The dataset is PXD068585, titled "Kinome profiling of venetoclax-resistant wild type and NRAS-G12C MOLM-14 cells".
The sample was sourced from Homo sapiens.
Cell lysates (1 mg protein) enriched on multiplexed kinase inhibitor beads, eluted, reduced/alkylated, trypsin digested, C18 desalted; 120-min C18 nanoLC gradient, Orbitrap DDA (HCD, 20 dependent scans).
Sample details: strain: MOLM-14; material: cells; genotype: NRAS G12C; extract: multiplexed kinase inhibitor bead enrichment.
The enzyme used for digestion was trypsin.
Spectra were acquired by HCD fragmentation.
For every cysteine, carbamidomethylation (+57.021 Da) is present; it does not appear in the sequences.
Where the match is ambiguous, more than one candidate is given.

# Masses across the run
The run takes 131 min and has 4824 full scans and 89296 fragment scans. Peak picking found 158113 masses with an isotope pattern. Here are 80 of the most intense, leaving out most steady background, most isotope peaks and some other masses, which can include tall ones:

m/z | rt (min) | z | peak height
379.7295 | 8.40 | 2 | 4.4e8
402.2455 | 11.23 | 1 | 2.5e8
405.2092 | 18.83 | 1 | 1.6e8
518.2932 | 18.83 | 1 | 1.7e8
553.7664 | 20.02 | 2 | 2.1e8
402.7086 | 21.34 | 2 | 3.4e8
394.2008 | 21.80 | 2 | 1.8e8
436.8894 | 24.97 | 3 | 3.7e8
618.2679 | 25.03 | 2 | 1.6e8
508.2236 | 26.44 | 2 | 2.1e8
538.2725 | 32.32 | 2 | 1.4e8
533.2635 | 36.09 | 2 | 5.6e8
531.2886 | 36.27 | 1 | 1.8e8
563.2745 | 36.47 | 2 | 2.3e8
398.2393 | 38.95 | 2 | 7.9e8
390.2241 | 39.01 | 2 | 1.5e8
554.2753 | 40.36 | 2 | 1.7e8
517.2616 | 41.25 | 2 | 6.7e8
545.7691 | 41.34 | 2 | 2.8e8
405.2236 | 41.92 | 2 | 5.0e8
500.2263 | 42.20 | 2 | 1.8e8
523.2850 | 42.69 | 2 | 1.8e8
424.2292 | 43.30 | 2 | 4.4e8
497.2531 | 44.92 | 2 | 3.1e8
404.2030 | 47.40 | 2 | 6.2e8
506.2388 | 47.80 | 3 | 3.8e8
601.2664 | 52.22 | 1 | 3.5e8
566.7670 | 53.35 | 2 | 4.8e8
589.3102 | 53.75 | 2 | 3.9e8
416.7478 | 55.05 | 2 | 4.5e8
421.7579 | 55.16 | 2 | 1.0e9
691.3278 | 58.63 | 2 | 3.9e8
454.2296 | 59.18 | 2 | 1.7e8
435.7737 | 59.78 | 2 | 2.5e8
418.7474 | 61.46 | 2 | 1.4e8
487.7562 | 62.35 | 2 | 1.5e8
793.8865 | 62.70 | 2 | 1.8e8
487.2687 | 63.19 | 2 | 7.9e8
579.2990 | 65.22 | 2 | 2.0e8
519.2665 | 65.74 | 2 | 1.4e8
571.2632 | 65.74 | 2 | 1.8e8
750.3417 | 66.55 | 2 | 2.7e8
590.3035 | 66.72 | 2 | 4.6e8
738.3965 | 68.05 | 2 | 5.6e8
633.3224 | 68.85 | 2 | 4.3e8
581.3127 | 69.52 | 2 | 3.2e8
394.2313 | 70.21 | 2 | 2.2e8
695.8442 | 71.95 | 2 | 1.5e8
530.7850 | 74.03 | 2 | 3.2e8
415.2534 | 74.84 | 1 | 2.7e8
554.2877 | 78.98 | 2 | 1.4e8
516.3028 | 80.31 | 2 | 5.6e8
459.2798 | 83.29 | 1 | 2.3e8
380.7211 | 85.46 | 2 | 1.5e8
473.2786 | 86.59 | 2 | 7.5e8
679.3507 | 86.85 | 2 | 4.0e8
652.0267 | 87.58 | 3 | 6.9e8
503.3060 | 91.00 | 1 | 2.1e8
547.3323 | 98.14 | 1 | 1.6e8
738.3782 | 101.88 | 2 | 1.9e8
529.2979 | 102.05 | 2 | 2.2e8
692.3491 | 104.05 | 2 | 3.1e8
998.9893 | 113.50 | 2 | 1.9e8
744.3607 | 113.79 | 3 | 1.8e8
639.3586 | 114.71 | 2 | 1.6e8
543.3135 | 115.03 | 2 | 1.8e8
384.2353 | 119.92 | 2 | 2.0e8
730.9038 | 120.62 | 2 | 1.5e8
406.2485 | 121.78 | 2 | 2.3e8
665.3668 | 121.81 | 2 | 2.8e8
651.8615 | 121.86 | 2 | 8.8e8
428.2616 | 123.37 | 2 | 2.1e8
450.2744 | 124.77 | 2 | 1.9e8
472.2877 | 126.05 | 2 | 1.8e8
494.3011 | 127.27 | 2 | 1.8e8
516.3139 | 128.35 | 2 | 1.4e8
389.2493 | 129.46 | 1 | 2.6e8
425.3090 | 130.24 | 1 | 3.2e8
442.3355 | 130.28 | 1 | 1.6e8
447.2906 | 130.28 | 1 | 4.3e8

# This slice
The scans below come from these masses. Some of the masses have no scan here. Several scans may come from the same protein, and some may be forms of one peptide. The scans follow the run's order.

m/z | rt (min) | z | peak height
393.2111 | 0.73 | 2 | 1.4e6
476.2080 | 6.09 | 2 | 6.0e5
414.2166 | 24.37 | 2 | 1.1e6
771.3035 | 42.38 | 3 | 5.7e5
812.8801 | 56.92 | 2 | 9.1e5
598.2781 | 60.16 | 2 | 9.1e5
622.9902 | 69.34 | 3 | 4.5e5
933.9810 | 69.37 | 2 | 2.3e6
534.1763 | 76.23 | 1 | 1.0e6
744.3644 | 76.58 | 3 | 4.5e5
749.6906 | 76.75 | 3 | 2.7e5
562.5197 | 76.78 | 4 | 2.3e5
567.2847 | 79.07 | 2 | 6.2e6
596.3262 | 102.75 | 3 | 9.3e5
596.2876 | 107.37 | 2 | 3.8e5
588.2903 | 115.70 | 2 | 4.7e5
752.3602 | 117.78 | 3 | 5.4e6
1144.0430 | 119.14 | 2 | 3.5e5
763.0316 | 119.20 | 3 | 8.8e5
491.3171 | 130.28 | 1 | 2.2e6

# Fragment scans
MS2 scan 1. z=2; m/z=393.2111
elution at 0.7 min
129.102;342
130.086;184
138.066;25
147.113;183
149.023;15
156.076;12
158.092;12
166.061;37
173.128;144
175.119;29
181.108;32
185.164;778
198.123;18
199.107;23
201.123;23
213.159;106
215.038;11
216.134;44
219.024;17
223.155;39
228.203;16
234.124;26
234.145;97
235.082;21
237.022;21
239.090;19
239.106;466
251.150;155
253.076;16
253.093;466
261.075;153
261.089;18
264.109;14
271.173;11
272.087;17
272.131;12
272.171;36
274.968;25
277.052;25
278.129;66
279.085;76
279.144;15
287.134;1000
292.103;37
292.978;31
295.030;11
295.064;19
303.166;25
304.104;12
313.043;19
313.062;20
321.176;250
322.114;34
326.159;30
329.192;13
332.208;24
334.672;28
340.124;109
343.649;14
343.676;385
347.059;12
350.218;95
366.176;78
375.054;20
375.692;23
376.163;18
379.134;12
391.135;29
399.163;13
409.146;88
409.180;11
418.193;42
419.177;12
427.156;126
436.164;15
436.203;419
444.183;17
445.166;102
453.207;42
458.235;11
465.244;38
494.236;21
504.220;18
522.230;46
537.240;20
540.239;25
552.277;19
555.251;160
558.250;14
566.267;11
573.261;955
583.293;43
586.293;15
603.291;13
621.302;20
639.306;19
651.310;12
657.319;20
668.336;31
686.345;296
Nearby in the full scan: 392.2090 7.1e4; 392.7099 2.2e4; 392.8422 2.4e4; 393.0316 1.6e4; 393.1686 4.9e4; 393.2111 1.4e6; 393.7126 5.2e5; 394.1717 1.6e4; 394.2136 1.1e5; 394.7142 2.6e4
Likeliest peptide: VLHDSSK (confidence 99%)
What each peak is: 287.134 = y(5)^2, 573.261 = y(5), 185.164 = a(2), 253.093 = internal HD, 436.203 = y(4), 343.676 = y(6)^2, 129.102 = y(1)-H2O, 686.345 = y(6), 321.176 = y(3), 130.086 = y(1)-NH3, 147.113 = y(1), 555.251 = y(5)-H2O, 251.150 = internal LH, 427.156 = internal HDSS, 340.124 = internal HDS, 213.159 = b(2), 234.145 = y(2), 350.218 = b(3), 366.176 = internal LHD, 278.129 = y(5)-H2O^2, 216.134 = y(2)-H2O, 418.193 = y(4)-H2O, 453.207 = internal LHDS, 223.155 = internal LH-CO, 465.244 = b(4), 322.114 = internal HDS-H2O, 668.336 = y(6)-H2O, 334.672 = y(6)-H2O^2, 303.166 = y(3)-H2O, 332.208 = b(3)-H2O, 621.302 = b(6)-H2O, 552.277 = b(5), 639.306 = b(6), 419.177 = y(4)-NH3

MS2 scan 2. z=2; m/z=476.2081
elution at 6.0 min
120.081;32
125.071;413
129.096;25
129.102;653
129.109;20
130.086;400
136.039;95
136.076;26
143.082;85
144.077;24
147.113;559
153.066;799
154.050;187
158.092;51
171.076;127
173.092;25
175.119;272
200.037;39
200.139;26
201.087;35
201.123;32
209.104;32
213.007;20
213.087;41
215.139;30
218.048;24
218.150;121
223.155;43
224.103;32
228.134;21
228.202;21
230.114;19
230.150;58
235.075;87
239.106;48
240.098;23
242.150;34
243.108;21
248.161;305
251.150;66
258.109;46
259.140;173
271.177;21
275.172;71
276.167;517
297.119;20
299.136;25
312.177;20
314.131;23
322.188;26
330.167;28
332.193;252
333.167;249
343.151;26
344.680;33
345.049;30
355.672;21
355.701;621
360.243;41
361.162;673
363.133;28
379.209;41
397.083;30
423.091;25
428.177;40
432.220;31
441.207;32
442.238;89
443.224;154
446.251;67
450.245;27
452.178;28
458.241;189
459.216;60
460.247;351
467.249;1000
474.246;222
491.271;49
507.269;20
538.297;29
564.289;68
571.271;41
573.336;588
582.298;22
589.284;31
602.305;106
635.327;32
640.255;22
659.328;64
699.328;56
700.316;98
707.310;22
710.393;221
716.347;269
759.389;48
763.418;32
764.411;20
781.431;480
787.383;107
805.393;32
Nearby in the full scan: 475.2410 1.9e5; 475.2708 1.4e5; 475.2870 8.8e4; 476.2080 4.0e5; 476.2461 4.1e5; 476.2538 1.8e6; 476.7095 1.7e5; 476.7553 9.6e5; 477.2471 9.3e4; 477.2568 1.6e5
Likeliest peptide: SM(ox)QEPDTK (confidence 99%)
What each peak is: 129.102 = y(1)-H2O, 147.113 = y(1), 130.086 = y(1)-NH3, 248.161 = y(2), 171.076 = b(2)-CH4SO, 700.316 = y(6)-NH3, 235.075 = b(2), 230.150 = y(2)-H2O, 699.328 = y(6)-H2O, 571.271 = y(5)-H2O, 428.177 = b(4)-CH4SO, 589.284 = y(5), 363.133 = b(3), 299.136 = b(3)-CH4SO, 640.255 = b(6)-CH4SO

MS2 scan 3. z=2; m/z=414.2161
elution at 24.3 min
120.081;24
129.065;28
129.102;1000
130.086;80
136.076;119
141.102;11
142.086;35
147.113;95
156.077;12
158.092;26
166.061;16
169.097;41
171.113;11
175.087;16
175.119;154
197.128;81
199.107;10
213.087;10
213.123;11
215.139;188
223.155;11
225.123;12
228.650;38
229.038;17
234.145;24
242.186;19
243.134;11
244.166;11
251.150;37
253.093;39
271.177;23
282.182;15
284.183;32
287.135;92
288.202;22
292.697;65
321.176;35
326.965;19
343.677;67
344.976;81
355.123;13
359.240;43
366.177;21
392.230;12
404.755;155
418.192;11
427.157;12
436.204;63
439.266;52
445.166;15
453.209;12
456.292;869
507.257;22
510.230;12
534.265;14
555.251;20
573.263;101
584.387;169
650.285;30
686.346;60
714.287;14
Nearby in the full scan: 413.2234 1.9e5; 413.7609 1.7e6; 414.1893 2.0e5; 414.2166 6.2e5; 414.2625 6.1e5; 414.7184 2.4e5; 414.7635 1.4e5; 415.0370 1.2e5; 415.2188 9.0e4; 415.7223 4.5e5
Compared with scan 1, the neutral mass is about 42.01 Da heavier. Shared peaks include scan 1's y(1), y(2), y(3), y(4), y(5), y(5)^2, y(6) and y(6)^2. Moved by the same mass: scan 1's b(3) to 392.230, b(4) to 507.257.
Likeliest peptide: (ac)-VLHDSSK (confidence 90%)
What each peak is: 129.102 = y(1)-H2O, 573.263 = y(5), 147.113 = y(1), 287.135 = y(5)^2, 130.086 = y(1)-NH3, 343.677 = y(6)^2, 436.204 = y(4), 686.346 = y(6), 321.176 = y(3), 142.086 = b(1), 234.145 = y(2), 507.257 = b(4), 555.251 = y(5)-H2O, 392.230 = b(3), 418.192 = y(4)-H2O

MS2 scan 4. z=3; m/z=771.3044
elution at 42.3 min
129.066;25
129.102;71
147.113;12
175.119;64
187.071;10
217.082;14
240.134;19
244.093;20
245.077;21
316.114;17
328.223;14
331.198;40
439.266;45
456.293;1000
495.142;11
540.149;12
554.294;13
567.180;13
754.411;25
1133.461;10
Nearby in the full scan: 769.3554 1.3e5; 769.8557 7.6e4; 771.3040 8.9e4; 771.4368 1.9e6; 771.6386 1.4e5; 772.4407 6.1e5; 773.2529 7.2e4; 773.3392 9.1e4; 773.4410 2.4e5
Likeliest peptide: GADEDDEKEW(kyn)GDDEEEQPSK (confidence 35%)
What each peak is: 129.102 = y(1)-H2O, 331.198 = y(3), 129.066 = b(2), 244.093 = b(3), 147.113 = y(1), 1133.461 = y(10)

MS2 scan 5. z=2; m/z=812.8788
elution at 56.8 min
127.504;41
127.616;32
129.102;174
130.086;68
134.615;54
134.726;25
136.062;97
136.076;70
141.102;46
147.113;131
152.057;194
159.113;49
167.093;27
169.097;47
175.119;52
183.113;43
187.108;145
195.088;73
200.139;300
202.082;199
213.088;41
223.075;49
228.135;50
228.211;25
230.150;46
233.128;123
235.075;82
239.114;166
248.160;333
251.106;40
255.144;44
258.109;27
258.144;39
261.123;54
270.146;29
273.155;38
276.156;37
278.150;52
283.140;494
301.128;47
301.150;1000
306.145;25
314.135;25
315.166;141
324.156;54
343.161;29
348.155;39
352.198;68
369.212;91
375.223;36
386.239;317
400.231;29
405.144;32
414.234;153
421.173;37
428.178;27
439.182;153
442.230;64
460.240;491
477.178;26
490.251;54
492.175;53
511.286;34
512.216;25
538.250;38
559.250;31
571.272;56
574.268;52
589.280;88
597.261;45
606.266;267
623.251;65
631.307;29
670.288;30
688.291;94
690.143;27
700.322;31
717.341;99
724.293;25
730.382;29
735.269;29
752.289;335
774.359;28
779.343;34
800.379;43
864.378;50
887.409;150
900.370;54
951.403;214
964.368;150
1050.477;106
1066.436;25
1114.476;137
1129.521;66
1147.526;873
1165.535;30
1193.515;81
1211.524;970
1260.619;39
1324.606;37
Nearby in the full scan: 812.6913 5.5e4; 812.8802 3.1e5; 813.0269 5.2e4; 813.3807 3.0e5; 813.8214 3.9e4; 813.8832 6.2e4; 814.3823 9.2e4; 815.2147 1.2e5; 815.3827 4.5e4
Compared with scan 2, the neutral mass is about 673.34 Da heavier. Recurring here: that scan's y(1), y(2) and y(5).
Likeliest peptide: VSNLPYSM(ox)QEPDTK (confidence 99%)
What each peak is: 301.150 = b(3), 1211.524 = y(10), 1147.526 = y(10)-CH4SO, 283.140 = b(3)-H2O, 460.240 = y(4), 752.289 = internal PYSM(ox)QE, 248.160 = y(2), 386.239 = a(4), 200.139 = internal NL-CO, 606.266 = y(10)^2, 951.403 = y(8), 202.082 = internal SN, 129.102 = y(1)-H2O, 414.234 = b(4), 887.409 = y(8)-CH4SO, 187.108 = b(2), 315.166 = internal SNL, 1114.476 = y(9), 147.113 = y(1), 233.128 = internal PY-CO, 1050.477 = y(9)-CH4SO, 717.341 = y(6), 589.280 = y(5), 235.075 = internal SM(ox), 1193.515 = y(10)-H2O, 136.076 = immonium Y, 130.086 = y(1)-NH3, 623.251 = internal PYSM(ox)Q, 442.230 = y(4)-H2O, 571.272 = y(5)-H2O, 261.123 = internal PY, 492.175 = internal SM(ox)QE, 574.268 = y(10)-CH4SO^2, 228.135 = internal NL, 864.378 = y(7), 159.113 = a(2), 169.097 = b(2)-H2O, 230.150 = y(2)-H2O, 597.261 = y(10)-H2O^2, 800.379 = y(7)-CH4SO, 213.088 = internal PD, 348.155 = internal PYS, 273.155 = a(3), 1324.606 = y(11), 511.286 = b(5), 405.144 = internal M(ox)QE, 258.109 = internal QE, 314.135 = internal PDT

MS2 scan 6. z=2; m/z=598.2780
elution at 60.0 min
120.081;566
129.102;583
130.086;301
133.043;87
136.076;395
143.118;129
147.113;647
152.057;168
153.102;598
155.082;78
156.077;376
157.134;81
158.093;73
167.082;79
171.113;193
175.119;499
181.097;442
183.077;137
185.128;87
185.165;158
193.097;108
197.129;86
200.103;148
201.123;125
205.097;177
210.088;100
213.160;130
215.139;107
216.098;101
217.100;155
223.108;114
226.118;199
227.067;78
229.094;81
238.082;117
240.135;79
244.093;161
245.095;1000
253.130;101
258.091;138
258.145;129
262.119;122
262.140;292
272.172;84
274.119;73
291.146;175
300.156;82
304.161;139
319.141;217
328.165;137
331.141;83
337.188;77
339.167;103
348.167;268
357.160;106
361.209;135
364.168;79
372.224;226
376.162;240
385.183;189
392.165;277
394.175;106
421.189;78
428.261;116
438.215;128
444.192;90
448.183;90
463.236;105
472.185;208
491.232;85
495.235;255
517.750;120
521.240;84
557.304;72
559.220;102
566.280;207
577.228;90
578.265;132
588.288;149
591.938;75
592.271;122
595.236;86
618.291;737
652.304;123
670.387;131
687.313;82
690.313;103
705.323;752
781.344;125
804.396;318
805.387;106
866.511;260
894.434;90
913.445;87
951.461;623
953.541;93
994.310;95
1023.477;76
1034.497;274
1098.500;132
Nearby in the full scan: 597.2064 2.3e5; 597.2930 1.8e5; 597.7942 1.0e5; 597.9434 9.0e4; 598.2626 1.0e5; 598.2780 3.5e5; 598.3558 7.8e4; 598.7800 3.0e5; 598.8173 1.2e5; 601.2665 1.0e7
Likeliest peptide: PM(ox)FVSPCVDK (confidence 99%)
What each peak is: 245.095 = b(2), 705.323 = y(6), 618.291 = y(5), 147.113 = y(1), 951.461 = y(8), 129.102 = y(1)-H2O, 120.081 = immonium F, 181.097 = b(2)-CH4SO, 804.396 = y(7), 130.086 = y(1)-NH3, 262.140 = y(2), 392.165 = b(3), 1034.497 = y(9)-CH4SO, 472.185 = internal PCVD, 566.280 = precursor-CH4SO^2, 217.100 = a(2), 328.165 = b(3)-CH4SO, 361.209 = y(3), 1098.500 = y(9), 578.265 = b(5), 357.160 = internal PCV, 463.236 = a(4), 444.192 = internal VSPC, 133.043 = immonium C(cam), 491.232 = b(4), 521.240 = y(4), 687.313 = y(6)-H2O, 364.168 = a(3)

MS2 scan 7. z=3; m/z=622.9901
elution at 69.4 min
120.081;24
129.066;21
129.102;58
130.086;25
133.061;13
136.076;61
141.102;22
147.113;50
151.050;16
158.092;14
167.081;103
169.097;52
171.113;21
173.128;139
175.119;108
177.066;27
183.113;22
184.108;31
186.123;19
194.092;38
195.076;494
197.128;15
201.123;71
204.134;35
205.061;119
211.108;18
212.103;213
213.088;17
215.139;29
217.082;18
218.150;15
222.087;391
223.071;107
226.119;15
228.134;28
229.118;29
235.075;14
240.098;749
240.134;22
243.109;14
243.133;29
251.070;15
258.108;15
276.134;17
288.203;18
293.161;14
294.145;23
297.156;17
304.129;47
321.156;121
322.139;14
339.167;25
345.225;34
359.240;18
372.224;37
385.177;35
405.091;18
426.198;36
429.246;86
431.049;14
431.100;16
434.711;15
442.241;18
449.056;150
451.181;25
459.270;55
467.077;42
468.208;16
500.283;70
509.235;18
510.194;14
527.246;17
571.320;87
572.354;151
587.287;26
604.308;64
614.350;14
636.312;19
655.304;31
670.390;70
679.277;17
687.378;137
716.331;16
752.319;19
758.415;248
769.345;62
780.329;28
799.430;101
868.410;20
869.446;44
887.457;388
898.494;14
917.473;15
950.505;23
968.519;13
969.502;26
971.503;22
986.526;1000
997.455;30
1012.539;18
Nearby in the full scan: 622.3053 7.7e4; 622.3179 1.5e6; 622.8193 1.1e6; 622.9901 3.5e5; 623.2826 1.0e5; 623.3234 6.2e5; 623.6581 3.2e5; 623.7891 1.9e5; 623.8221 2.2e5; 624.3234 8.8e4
Likeliest peptide: SIPAAGETQNVEVAAGPAGK (confidence 90%)
What each peak is: 173.128 = a(2), 799.430 = y(9), 571.320 = y(7), 429.246 = y(5), 201.123 = b(2), 670.390 = y(8), 500.283 = y(6), 129.102 = y(1)-H2O, 147.113 = y(1), 372.224 = y(4), 204.134 = y(2), 130.086 = y(1)-NH3, 183.113 = b(2)-H2O, 186.123 = y(2)-H2O, 1012.539 = y(11), 898.494 = y(10)

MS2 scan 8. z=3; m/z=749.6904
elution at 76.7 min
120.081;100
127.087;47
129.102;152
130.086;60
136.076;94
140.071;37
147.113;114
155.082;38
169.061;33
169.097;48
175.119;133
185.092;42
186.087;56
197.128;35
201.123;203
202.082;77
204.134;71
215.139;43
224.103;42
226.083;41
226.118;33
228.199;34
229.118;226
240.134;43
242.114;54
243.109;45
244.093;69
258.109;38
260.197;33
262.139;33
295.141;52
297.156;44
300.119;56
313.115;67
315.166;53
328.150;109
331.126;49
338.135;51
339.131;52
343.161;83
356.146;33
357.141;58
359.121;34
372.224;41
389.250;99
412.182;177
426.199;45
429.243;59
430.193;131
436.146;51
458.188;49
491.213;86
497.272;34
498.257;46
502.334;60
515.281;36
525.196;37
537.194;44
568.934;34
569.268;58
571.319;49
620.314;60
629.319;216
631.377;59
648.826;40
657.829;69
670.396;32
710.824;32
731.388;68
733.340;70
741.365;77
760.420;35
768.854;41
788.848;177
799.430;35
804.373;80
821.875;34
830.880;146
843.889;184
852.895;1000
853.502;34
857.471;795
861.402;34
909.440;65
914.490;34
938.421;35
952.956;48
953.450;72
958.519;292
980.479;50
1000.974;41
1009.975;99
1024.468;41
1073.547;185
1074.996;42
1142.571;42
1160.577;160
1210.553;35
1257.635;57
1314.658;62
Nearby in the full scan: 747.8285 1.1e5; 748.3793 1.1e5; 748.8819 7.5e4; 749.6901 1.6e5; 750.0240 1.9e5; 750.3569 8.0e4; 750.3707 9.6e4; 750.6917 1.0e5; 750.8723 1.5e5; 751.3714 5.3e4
Compared with scan 7, the neutral mass is about 380.10 Da heavier. The peaks in common include that scan's y(1), y(2), y(4), y(5), y(7) and y(9).
Likeliest peptide: VENSIPAAGETQNVEVAAGPAGK with a calcium ion in place of two protons (+37.947 Da) (unlocalised) (confidence 90%)
What each peak is: 852.895 = y(18)^2, 229.118 = b(2), 201.123 = a(2), 843.889 = y(18)-H2O^2, 412.182 = b(4)-H2O, 129.102 = y(1)-H2O, 430.193 = b(4), 147.113 = y(1), 1009.975 = y(21)^2, 343.161 = b(3), 804.373 = y(17)^2, 953.450 = y(20)^2+i, 204.134 = y(2), 313.115 = internal ENS-H2O, 909.440 = y(19)^2, 130.086 = y(1)-NH3, 429.243 = y(5), 315.166 = a(3), 571.319 = y(7), 331.126 = internal ENS, 952.956 = y(20)^2, 498.257 = y(11)-NH3^2, 297.156 = internal PAAG, 240.134 = internal PAA, 1000.974 = y(21)-H2O^2, 372.224 = y(4), 768.854 = y(16)^2, 799.430 = y(9), 226.118 = internal AGP

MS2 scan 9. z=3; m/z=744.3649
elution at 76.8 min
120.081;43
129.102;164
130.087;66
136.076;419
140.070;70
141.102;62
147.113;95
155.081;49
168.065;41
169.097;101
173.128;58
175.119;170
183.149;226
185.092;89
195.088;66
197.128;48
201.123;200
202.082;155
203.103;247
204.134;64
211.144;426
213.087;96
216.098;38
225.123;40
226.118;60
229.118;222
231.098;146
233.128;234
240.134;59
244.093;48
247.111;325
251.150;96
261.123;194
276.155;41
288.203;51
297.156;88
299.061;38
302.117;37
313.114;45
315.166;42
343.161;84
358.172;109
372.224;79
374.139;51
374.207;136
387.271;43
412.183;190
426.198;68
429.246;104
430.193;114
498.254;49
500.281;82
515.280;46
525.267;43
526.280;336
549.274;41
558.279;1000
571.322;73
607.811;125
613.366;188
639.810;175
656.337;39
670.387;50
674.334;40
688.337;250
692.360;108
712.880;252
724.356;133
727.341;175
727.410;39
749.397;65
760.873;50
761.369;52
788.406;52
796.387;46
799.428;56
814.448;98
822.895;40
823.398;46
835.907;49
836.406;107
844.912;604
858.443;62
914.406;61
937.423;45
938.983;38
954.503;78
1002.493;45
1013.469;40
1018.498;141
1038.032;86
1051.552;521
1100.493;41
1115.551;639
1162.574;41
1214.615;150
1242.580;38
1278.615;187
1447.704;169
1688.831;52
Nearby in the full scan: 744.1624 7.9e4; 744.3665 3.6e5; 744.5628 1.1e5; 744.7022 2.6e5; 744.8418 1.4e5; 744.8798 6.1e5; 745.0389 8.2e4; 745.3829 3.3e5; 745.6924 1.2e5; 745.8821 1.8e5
Compared with scan 8, this peptide measures about 15.98 Da lighter. Recurring here: that scan's b(2), b(3), b(4), y(1), y(2), y(4), y(5) and y(7). Moved by the same mass, divided by the ion's charge: that scan's y(16)^2 to 760.873, y(17)^2 to 796.387, y(18)^2 to 844.912.
Likeliest peptide: VENSIPAAGETQNVEVAAGPAGK, carrying a sodium ion in place of a proton (+21.982 Da) at an undetermined site (confidence 90%)
What each peak is: 844.912 = y(18)^2, 229.118 = b(2), 201.123 = a(2), 412.183 = b(4)-H2O, 129.102 = y(1)-H2O, 430.193 = b(4), 836.406 = y(18)-NH3^2, 429.246 = y(5), 147.113 = y(1), 297.156 = internal PAAG, 343.161 = b(3), 500.281 = y(6), 372.224 = y(4), 571.322 = y(7), 426.198 = internal PAAGE, 130.087 = y(1)-NH3, 204.134 = y(2), 226.118 = internal AGP, 240.134 = internal PAA, 1688.831 = y(18), 761.369 = y(16)^2+i, 670.387 = y(8), 760.873 = y(16)^2, 835.907 = y(18)-H2O^2, 796.387 = y(17)^2, 525.267 = b(5)-H2O, 315.166 = a(3), 1162.574 = y(12)

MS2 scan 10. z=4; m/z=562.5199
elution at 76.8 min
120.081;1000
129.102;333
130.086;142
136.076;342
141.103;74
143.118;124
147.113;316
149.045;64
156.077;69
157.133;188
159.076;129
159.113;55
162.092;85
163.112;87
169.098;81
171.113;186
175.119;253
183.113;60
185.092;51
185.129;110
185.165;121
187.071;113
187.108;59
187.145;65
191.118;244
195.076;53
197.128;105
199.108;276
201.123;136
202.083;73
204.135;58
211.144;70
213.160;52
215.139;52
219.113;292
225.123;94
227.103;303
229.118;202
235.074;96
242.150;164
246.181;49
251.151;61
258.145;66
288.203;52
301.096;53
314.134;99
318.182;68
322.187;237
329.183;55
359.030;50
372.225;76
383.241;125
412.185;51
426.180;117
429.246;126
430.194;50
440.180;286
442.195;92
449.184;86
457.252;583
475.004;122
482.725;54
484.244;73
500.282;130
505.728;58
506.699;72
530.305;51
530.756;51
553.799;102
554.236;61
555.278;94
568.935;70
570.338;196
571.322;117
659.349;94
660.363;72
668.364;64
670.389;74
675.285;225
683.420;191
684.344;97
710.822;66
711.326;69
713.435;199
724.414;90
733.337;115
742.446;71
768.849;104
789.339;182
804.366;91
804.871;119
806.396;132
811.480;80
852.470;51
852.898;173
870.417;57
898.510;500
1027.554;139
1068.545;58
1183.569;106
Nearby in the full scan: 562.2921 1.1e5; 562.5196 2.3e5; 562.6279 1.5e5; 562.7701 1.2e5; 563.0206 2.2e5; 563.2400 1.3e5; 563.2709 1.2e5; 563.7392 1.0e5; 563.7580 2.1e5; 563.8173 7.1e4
The same neutral mass as scan 8, at another charge and at about the same time. The peaks in common include scan 8's y(1), y(2), y(4), y(5), y(7), y(16)^2, y(17)^2 and y(18)^2.
Likeliest peptide: VENSIPAAGETQNVEVAAGPAGK + a calcium ion in place of two protons (+37.947 Da) (site open) (confidence 90%)
What each peak is: 898.510 = y(10), 129.102 = y(1)-H2O, 147.113 = y(1), 229.118 = b(2), 852.898 = y(18)^2, 130.086 = y(1)-NH3, 201.123 = a(2), 500.282 = y(6), 429.246 = y(5), 804.871 = y(17)^2+i, 571.322 = y(7), 733.337 = y(15)^2, 768.849 = y(16)^2, 804.366 = y(17)^2, 372.225 = y(4), 670.389 = y(8), 258.145 = y(3)-NH3, 187.108 = y(2)-NH3, 204.135 = y(2), 412.185 = b(4)-H2O, 430.194 = b(4)

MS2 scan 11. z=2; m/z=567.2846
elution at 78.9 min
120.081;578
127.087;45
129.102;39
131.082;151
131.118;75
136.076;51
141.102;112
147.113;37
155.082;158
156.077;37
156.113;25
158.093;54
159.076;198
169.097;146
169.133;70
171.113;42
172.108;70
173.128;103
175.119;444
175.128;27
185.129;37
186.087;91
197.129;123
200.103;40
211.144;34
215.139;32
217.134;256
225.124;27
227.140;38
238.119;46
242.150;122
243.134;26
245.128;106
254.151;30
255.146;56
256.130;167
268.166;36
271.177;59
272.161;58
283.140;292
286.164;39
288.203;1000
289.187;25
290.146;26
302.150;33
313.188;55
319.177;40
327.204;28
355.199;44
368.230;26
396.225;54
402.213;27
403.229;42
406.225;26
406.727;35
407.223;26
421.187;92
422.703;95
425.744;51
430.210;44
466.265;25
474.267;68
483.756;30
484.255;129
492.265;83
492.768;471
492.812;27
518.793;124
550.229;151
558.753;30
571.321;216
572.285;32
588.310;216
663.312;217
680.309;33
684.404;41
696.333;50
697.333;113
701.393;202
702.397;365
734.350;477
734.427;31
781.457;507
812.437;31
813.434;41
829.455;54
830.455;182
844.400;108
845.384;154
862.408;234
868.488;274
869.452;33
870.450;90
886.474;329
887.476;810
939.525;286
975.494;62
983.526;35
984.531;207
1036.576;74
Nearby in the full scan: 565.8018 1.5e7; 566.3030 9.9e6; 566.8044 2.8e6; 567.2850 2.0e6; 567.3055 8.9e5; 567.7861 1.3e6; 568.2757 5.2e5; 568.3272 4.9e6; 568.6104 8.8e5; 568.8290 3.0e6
Likeliest peptide: SALQALEMDR (confidence 99%)
What each peak is: 734.350 = y(6), 175.119 = y(1), 862.408 = y(7), 663.312 = y(5), 159.076 = b(2), 845.384 = y(7)-NH3, 131.082 = a(2), 550.229 = y(4), 844.400 = y(7)-H2O, 422.703 = y(7)-H2O^2, 421.187 = y(3), 975.494 = y(8), 272.161 = b(3), 313.188 = internal ALQ, 158.093 = y(1)-NH3, 254.151 = b(3)-H2O, 290.146 = y(2)
Further peaks fit a co-eluting peptide: FPGQLNADLR [z=2] - 245.128 = b(2), 288.203 = y(2), 302.150 = b(3), 403.229 = y(3), 430.210 = b(4), 474.267 = y(4), 588.310 = y(5), 701.393 = y(6), 829.455 = y(7), 886.474 = y(8), 983.526 = y(9)

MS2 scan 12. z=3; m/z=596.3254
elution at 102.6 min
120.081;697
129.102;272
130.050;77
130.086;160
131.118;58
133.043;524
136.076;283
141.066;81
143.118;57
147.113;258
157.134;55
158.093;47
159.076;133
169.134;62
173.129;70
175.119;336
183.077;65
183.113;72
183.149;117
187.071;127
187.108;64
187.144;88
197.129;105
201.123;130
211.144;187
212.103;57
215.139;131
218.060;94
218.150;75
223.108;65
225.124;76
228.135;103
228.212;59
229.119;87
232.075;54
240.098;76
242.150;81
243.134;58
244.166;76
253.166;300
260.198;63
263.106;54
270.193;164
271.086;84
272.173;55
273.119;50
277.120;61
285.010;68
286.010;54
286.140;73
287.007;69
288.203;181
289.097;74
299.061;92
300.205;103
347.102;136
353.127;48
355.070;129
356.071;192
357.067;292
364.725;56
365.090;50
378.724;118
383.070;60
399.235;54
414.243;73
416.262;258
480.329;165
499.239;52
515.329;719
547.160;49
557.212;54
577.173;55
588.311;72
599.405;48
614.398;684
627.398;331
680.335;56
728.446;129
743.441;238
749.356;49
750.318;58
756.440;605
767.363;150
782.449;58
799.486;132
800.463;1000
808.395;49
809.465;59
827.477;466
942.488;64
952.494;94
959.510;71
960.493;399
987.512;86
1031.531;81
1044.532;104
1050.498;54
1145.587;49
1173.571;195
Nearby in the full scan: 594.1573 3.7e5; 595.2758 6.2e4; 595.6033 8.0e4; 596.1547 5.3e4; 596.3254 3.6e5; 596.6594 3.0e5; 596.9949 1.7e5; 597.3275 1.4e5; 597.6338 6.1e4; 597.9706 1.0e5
Likeliest peptide: LRPLFEACGEVVQIR (confidence 99%)
What each peak is: 800.463 = y(7), 515.329 = y(4), 120.081 = immonium F, 614.398 = y(5), 756.440 = b(6), 133.043 = immonium C(cam), 827.477 = b(7), 960.493 = y(8), 175.119 = y(1), 627.398 = b(5), 253.166 = b(2)-NH3, 416.262 = y(3), 743.441 = y(6), 1173.571 = b(10), 211.144 = internal PL, 288.203 = y(2), 480.329 = b(4), 270.193 = b(2), 347.102 = internal CGE, 159.076 = internal GE-CO, 799.486 = a(7), 201.123 = internal EV-CO, 728.446 = a(6), 187.071 = internal GE, 378.724 = b(6)^2, 183.149 = internal PL-CO, 1044.532 = b(9), 228.135 = internal VQ, 218.060 = internal CG, 229.119 = internal EV, 987.512 = b(8), 1031.531 = y(9), 242.150 = internal QI, 289.097 = internal ACG, 414.243 = b(7)^2, 286.140 = internal GEV, 959.510 = a(8), 942.488 = y(8)-H2O, 277.120 = internal FE, 809.465 = b(7)-H2O, 782.449 = y(7)-H2O, 232.075 = internal AC, 399.235 = y(3)-NH3, 599.405 = a(5), 158.093 = y(1)-NH3

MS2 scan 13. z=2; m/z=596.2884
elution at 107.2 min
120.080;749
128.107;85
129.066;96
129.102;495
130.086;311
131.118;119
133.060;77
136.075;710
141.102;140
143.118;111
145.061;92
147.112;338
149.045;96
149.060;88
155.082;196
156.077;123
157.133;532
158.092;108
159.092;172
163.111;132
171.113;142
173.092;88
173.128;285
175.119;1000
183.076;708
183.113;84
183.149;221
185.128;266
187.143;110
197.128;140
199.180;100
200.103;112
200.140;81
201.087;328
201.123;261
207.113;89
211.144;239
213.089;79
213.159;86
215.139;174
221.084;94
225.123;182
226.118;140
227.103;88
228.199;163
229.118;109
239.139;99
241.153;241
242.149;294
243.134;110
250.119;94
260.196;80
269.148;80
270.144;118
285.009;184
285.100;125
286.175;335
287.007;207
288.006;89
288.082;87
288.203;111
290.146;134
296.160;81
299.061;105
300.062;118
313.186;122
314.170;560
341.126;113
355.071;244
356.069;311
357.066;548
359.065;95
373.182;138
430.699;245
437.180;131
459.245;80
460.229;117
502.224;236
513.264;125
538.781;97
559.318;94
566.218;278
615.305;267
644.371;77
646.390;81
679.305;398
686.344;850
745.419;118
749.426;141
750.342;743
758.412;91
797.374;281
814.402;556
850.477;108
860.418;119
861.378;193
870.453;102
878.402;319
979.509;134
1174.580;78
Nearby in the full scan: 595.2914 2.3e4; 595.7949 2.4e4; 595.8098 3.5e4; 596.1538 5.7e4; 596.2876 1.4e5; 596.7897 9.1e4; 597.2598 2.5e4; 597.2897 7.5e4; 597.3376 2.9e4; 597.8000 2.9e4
Likeliest peptide: (ac)-SALQALEM(ox)DR (confidence 90%)
What each peak is: 175.119 = y(1), 686.344 = y(6)-CH4SO, 750.342 = y(6), 183.076 = b(2)-H2O, 314.170 = b(3), 814.402 = y(7)-CH4SO, 679.305 = y(5), 286.175 = a(3), 201.087 = b(2), 878.402 = y(7), 566.218 = y(4), 615.305 = y(5)-CH4SO, 430.699 = y(7)-H2O^2, 502.224 = y(4)-CH4SO, 861.378 = y(7)-NH3, 373.182 = y(3)-CH4SO, 290.146 = y(2), 437.180 = y(3), 513.264 = b(5), 313.186 = internal ALQ, 158.092 = y(1)-NH3, 173.092 = a(2), 296.160 = b(3)-H2O

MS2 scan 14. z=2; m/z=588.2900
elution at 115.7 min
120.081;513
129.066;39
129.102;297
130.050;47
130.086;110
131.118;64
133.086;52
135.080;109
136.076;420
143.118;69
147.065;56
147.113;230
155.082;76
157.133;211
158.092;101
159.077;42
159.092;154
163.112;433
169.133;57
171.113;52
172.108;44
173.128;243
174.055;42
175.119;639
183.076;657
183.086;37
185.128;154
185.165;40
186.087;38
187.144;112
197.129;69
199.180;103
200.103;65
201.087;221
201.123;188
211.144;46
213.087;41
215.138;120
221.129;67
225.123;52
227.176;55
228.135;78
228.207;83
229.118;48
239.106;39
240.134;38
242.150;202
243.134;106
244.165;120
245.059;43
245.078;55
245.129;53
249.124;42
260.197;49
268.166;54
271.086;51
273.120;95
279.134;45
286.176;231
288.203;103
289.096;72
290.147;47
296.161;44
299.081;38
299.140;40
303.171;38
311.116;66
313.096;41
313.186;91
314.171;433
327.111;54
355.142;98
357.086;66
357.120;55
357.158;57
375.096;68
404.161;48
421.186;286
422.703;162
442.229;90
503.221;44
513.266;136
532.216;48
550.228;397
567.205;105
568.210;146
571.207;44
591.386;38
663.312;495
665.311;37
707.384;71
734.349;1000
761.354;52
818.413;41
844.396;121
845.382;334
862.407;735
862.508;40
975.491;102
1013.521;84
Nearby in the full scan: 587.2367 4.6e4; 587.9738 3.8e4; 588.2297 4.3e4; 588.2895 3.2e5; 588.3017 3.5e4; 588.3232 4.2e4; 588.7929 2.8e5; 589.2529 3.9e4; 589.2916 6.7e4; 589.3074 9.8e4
Compared with scan 13, the neutral mass is about 16.00 Da lighter. Shared peaks include scan 13's b(2), b(3), b(5), y(1) and y(2). Shifted by that mass: scan 13's y(3) to 421.186, y(4) to 550.228, y(5) to 663.312, y(6) to 734.349, y(7) to 862.407.
Likeliest peptide: (ac)-SALQALEMDR (confidence 90%)
What each peak is: 734.349 = y(6), 862.407 = y(7), 183.076 = b(2)-H2O, 175.119 = y(1), 663.312 = y(5), 314.171 = b(3), 550.228 = y(4), 845.382 = y(7)-NH3, 421.186 = y(3), 286.176 = a(3), 201.087 = b(2), 157.133 = internal AL-CO, 242.150 = internal LQ, 422.703 = y(7)-H2O^2, 185.128 = internal AL, 513.266 = b(5), 844.396 = y(7)-H2O, 215.138 = internal LE-CO, 243.134 = internal LE, 975.491 = y(8), 158.092 = y(1)-NH3, 273.120 = y(2)-NH3, 313.186 = internal ALQ, 442.229 = b(4), 200.103 = internal QA, 225.123 = internal LE-H2O, 532.216 = y(4)-H2O, 404.161 = y(3)-NH3, 130.050 = b(1), 290.147 = y(2), 172.108 = internal QA-CO, 296.161 = b(3)-H2O

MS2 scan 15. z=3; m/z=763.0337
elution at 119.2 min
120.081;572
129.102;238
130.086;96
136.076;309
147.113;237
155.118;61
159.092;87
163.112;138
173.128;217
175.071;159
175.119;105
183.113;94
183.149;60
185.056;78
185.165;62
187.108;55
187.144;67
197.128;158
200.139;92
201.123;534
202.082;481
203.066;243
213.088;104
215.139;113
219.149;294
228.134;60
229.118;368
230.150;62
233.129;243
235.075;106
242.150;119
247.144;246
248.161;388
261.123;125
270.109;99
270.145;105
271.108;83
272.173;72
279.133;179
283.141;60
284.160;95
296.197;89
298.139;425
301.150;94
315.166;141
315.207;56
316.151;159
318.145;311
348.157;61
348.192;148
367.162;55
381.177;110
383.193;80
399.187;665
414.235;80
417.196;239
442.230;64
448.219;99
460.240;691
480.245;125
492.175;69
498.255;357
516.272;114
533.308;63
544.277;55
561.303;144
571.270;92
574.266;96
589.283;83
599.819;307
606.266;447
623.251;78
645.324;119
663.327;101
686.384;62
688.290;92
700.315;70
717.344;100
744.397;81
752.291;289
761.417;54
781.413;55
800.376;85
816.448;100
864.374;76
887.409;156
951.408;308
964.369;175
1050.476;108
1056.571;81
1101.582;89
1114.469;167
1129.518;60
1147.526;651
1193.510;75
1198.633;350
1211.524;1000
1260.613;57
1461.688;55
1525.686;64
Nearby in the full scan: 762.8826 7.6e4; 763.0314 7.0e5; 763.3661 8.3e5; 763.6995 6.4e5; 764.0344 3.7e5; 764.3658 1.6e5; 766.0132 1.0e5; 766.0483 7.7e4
Relative to scan 5, this peptide measures about 662.34 Da heavier. Recurring here: scan 5's y(4), y(5), y(6), y(7), y(8), y(9), y(10) and y(10)^2.
Likeliest peptide: DSITVFVSNLPYSM(ox)QEPDTK (confidence 99%)
What each peak is: 1211.524 = y(10), 460.240 = y(4), 399.187 = b(4)-H2O, 1147.526 = y(10)-CH4SO, 120.081 = immonium F, 201.123 = internal SI, 202.082 = internal SN, 606.266 = y(10)^2, 298.139 = b(3)-H2O, 248.161 = y(2), 498.255 = b(5)-H2O, 136.076 = immonium Y, 951.408 = y(8), 219.149 = internal VF-CO, 752.291 = internal PYSM(ox)QE, 247.144 = internal VF, 203.066 = b(2), 233.129 = internal PY-CO, 417.196 = b(4), 129.102 = y(1)-H2O, 147.113 = y(1), 173.128 = internal SI-CO, 1114.469 = y(9), 316.151 = b(3), 175.071 = a(2), 197.128 = internal IT-H2O, 887.409 = y(8)-CH4SO, 348.192 = internal TVF, 315.166 = internal SNL, 261.123 = internal PY, 645.324 = b(6)-H2O, 516.272 = b(5), 215.139 = internal IT, 1050.476 = y(9)-CH4SO, 235.075 = internal SM(ox), 213.088 = internal PD, 663.327 = b(6), 717.344 = y(6), 448.219 = internal FVSN, 574.266 = y(10)-CH4SO^2, 130.086 = y(1)-NH3, 301.150 = internal VSN, 183.113 = internal SI-H2O, 571.270 = y(5)-H2O, 200.139 = internal NL-CO, 800.376 = y(7)-CH4SO, 589.283 = y(5), 744.397 = b(7)-H2O, 414.235 = internal VSNL, 623.251 = internal PYSM(ox)Q, 185.056 = b(2)-H2O, 864.374 = y(7), 1193.510 = y(10)-H2O, 700.315 = y(6)-NH3, 492.175 = internal SM(ox)QE, 187.144 = internal IT-CO, 1525.686 = y(13), 442.230 = y(4)-H2O, 230.150 = y(2)-H2O, 348.157 = internal PYS, 228.134 = internal NL, 283.141 = internal VSN-H2O, 1260.613 = y(11)-CH4SO, 187.108 = internal VS, 1461.688 = y(13)-CH4SO

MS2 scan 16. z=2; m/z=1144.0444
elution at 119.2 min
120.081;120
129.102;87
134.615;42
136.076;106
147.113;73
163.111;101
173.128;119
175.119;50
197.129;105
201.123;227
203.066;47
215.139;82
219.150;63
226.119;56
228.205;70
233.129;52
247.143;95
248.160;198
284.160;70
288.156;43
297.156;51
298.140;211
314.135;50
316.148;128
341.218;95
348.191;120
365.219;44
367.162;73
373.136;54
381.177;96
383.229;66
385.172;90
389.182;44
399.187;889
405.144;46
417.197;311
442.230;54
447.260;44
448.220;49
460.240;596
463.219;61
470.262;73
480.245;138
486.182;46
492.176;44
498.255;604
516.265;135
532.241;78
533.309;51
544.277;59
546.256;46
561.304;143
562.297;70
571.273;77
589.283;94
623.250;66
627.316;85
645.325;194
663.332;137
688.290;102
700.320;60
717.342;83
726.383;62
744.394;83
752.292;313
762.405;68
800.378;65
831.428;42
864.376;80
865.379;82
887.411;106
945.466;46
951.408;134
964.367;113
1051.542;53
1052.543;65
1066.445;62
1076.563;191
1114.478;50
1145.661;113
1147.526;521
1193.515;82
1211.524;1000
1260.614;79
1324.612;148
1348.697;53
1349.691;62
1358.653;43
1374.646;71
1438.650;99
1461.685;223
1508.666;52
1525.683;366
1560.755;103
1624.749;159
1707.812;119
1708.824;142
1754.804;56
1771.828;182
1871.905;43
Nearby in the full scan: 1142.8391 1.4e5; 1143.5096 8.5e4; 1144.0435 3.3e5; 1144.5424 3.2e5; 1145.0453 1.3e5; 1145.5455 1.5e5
Same neutral mass as scan 15, in a different charge state and at about the same time. The peaks in common include scan 15's y(4), y(5), y(6), y(7), y(8), y(9), y(10) and y(13).
Likeliest peptide: DSITVFVSNLPYSM(ox)QEPDTK (confidence 99%)
What each peak is: 1211.524 = y(10), 399.187 = b(4)-H2O, 498.255 = b(5)-H2O, 460.240 = y(4), 1147.526 = y(10)-CH4SO, 1525.683 = y(13), 752.292 = internal PYSM(ox)QE, 417.197 = b(4), 201.123 = internal SI, 1461.685 = y(13)-CH4SO, 298.140 = b(3)-H2O, 248.160 = y(2), 645.325 = b(6)-H2O, 1076.563 = b(10), 1771.828 = y(15), 1624.749 = y(14), 1324.612 = y(11), 1708.824 = y(15)-CH4SO+i, 663.332 = b(6), 516.265 = b(5), 951.408 = y(8), 316.148 = b(3), 348.191 = internal TVF, 120.081 = immonium F, 1707.812 = y(15)-CH4SO, 173.128 = internal SI-CO, 887.411 = y(8)-CH4SO, 136.076 = immonium Y, 197.129 = internal IT-H2O, 1560.755 = y(14)-CH4SO, 1438.650 = y(12), 247.143 = internal VF, 589.283 = y(5), 129.102 = y(1)-H2O, 744.394 = b(7)-H2O, 717.342 = y(6), 865.379 = y(7)+i, 215.139 = internal IT, 1193.515 = y(10)-H2O, 864.376 = y(7), 1260.614 = y(11)-CH4SO, 571.273 = y(5)-H2O, 147.113 = y(1), 1374.646 = y(12)-CH4SO, 762.405 = b(7), 623.250 = internal PYSM(ox)Q, 800.378 = y(7)-CH4SO, 219.150 = internal VF-CO, 700.320 = y(6)-NH3, 1754.804 = y(15)-NH3, 442.230 = y(4)-H2O, 1508.666 = y(13)-NH3, 314.135 = internal PDT, 1114.478 = y(9), 448.220 = internal FVSN, 203.066 = b(2), 405.144 = internal M(ox)QE, 945.466 = b(9)-H2O, 492.176 = internal SM(ox)QE, 447.260 = internal TVFV, 288.156 = a(3), 831.428 = b(8)-H2O

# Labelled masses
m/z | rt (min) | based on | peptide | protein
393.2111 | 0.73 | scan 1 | VLHDSSK | SART3
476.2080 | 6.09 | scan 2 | SM(ox)QEPDTK | SART3
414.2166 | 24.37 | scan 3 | (ac)-VLHDSSK | SART3
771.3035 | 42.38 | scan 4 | GADEDDEKEW(kyn)GDDEEEQPSK (only a guess) | SART3, if the peptide is right
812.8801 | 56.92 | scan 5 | VSNLPYSM(ox)QEPDTK | SART3
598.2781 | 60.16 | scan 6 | PM(ox)FVSPCVDK | SART3
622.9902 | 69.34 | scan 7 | SIPAAGETQNVEVAAGPAGK | SART3
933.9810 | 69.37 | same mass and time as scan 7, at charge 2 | SIPAAGETQNVEVAAGPAGK | SART3
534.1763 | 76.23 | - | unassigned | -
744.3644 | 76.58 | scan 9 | VENSIPAAGETQNVEVAAGPAGK + a sodium ion in place of a proton (+21.982 Da) (site open) | SART3
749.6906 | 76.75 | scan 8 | VENSIPAAGETQNVEVAAGPAGK + a calcium ion in place of two protons (+37.947 Da) (site open) | SART3
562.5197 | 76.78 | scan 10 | VENSIPAAGETQNVEVAAGPAGK with a calcium ion in place of two protons (+37.947 Da); the site is not settled | SART3
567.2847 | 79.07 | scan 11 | SALQALEMDR | SART3
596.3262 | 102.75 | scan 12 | LRPLFEACGEVVQIR | SART3
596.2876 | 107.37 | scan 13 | (ac)-SALQALEM(ox)DR | SART3
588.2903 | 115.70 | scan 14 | (ac)-SALQALEMDR | SART3
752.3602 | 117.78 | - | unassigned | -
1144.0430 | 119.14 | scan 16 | DSITVFVSNLPYSM(ox)QEPDTK | SART3
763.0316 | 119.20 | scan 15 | DSITVFVSNLPYSM(ox)QEPDTK | SART3
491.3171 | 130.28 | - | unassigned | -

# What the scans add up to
- Scans 1, 2, 3, 5, 6, 7, 8, 9, 10, 11, 12, 13, 14, 15 and 16: 9 peptides of Spliceosome associated factor 3, U4/U6 recycling protein (SART3, Q15020). These scans cover residues 647-669, 695-736, 758-767 and 774-783 of its 963 residues. Scan 4 may belong here too.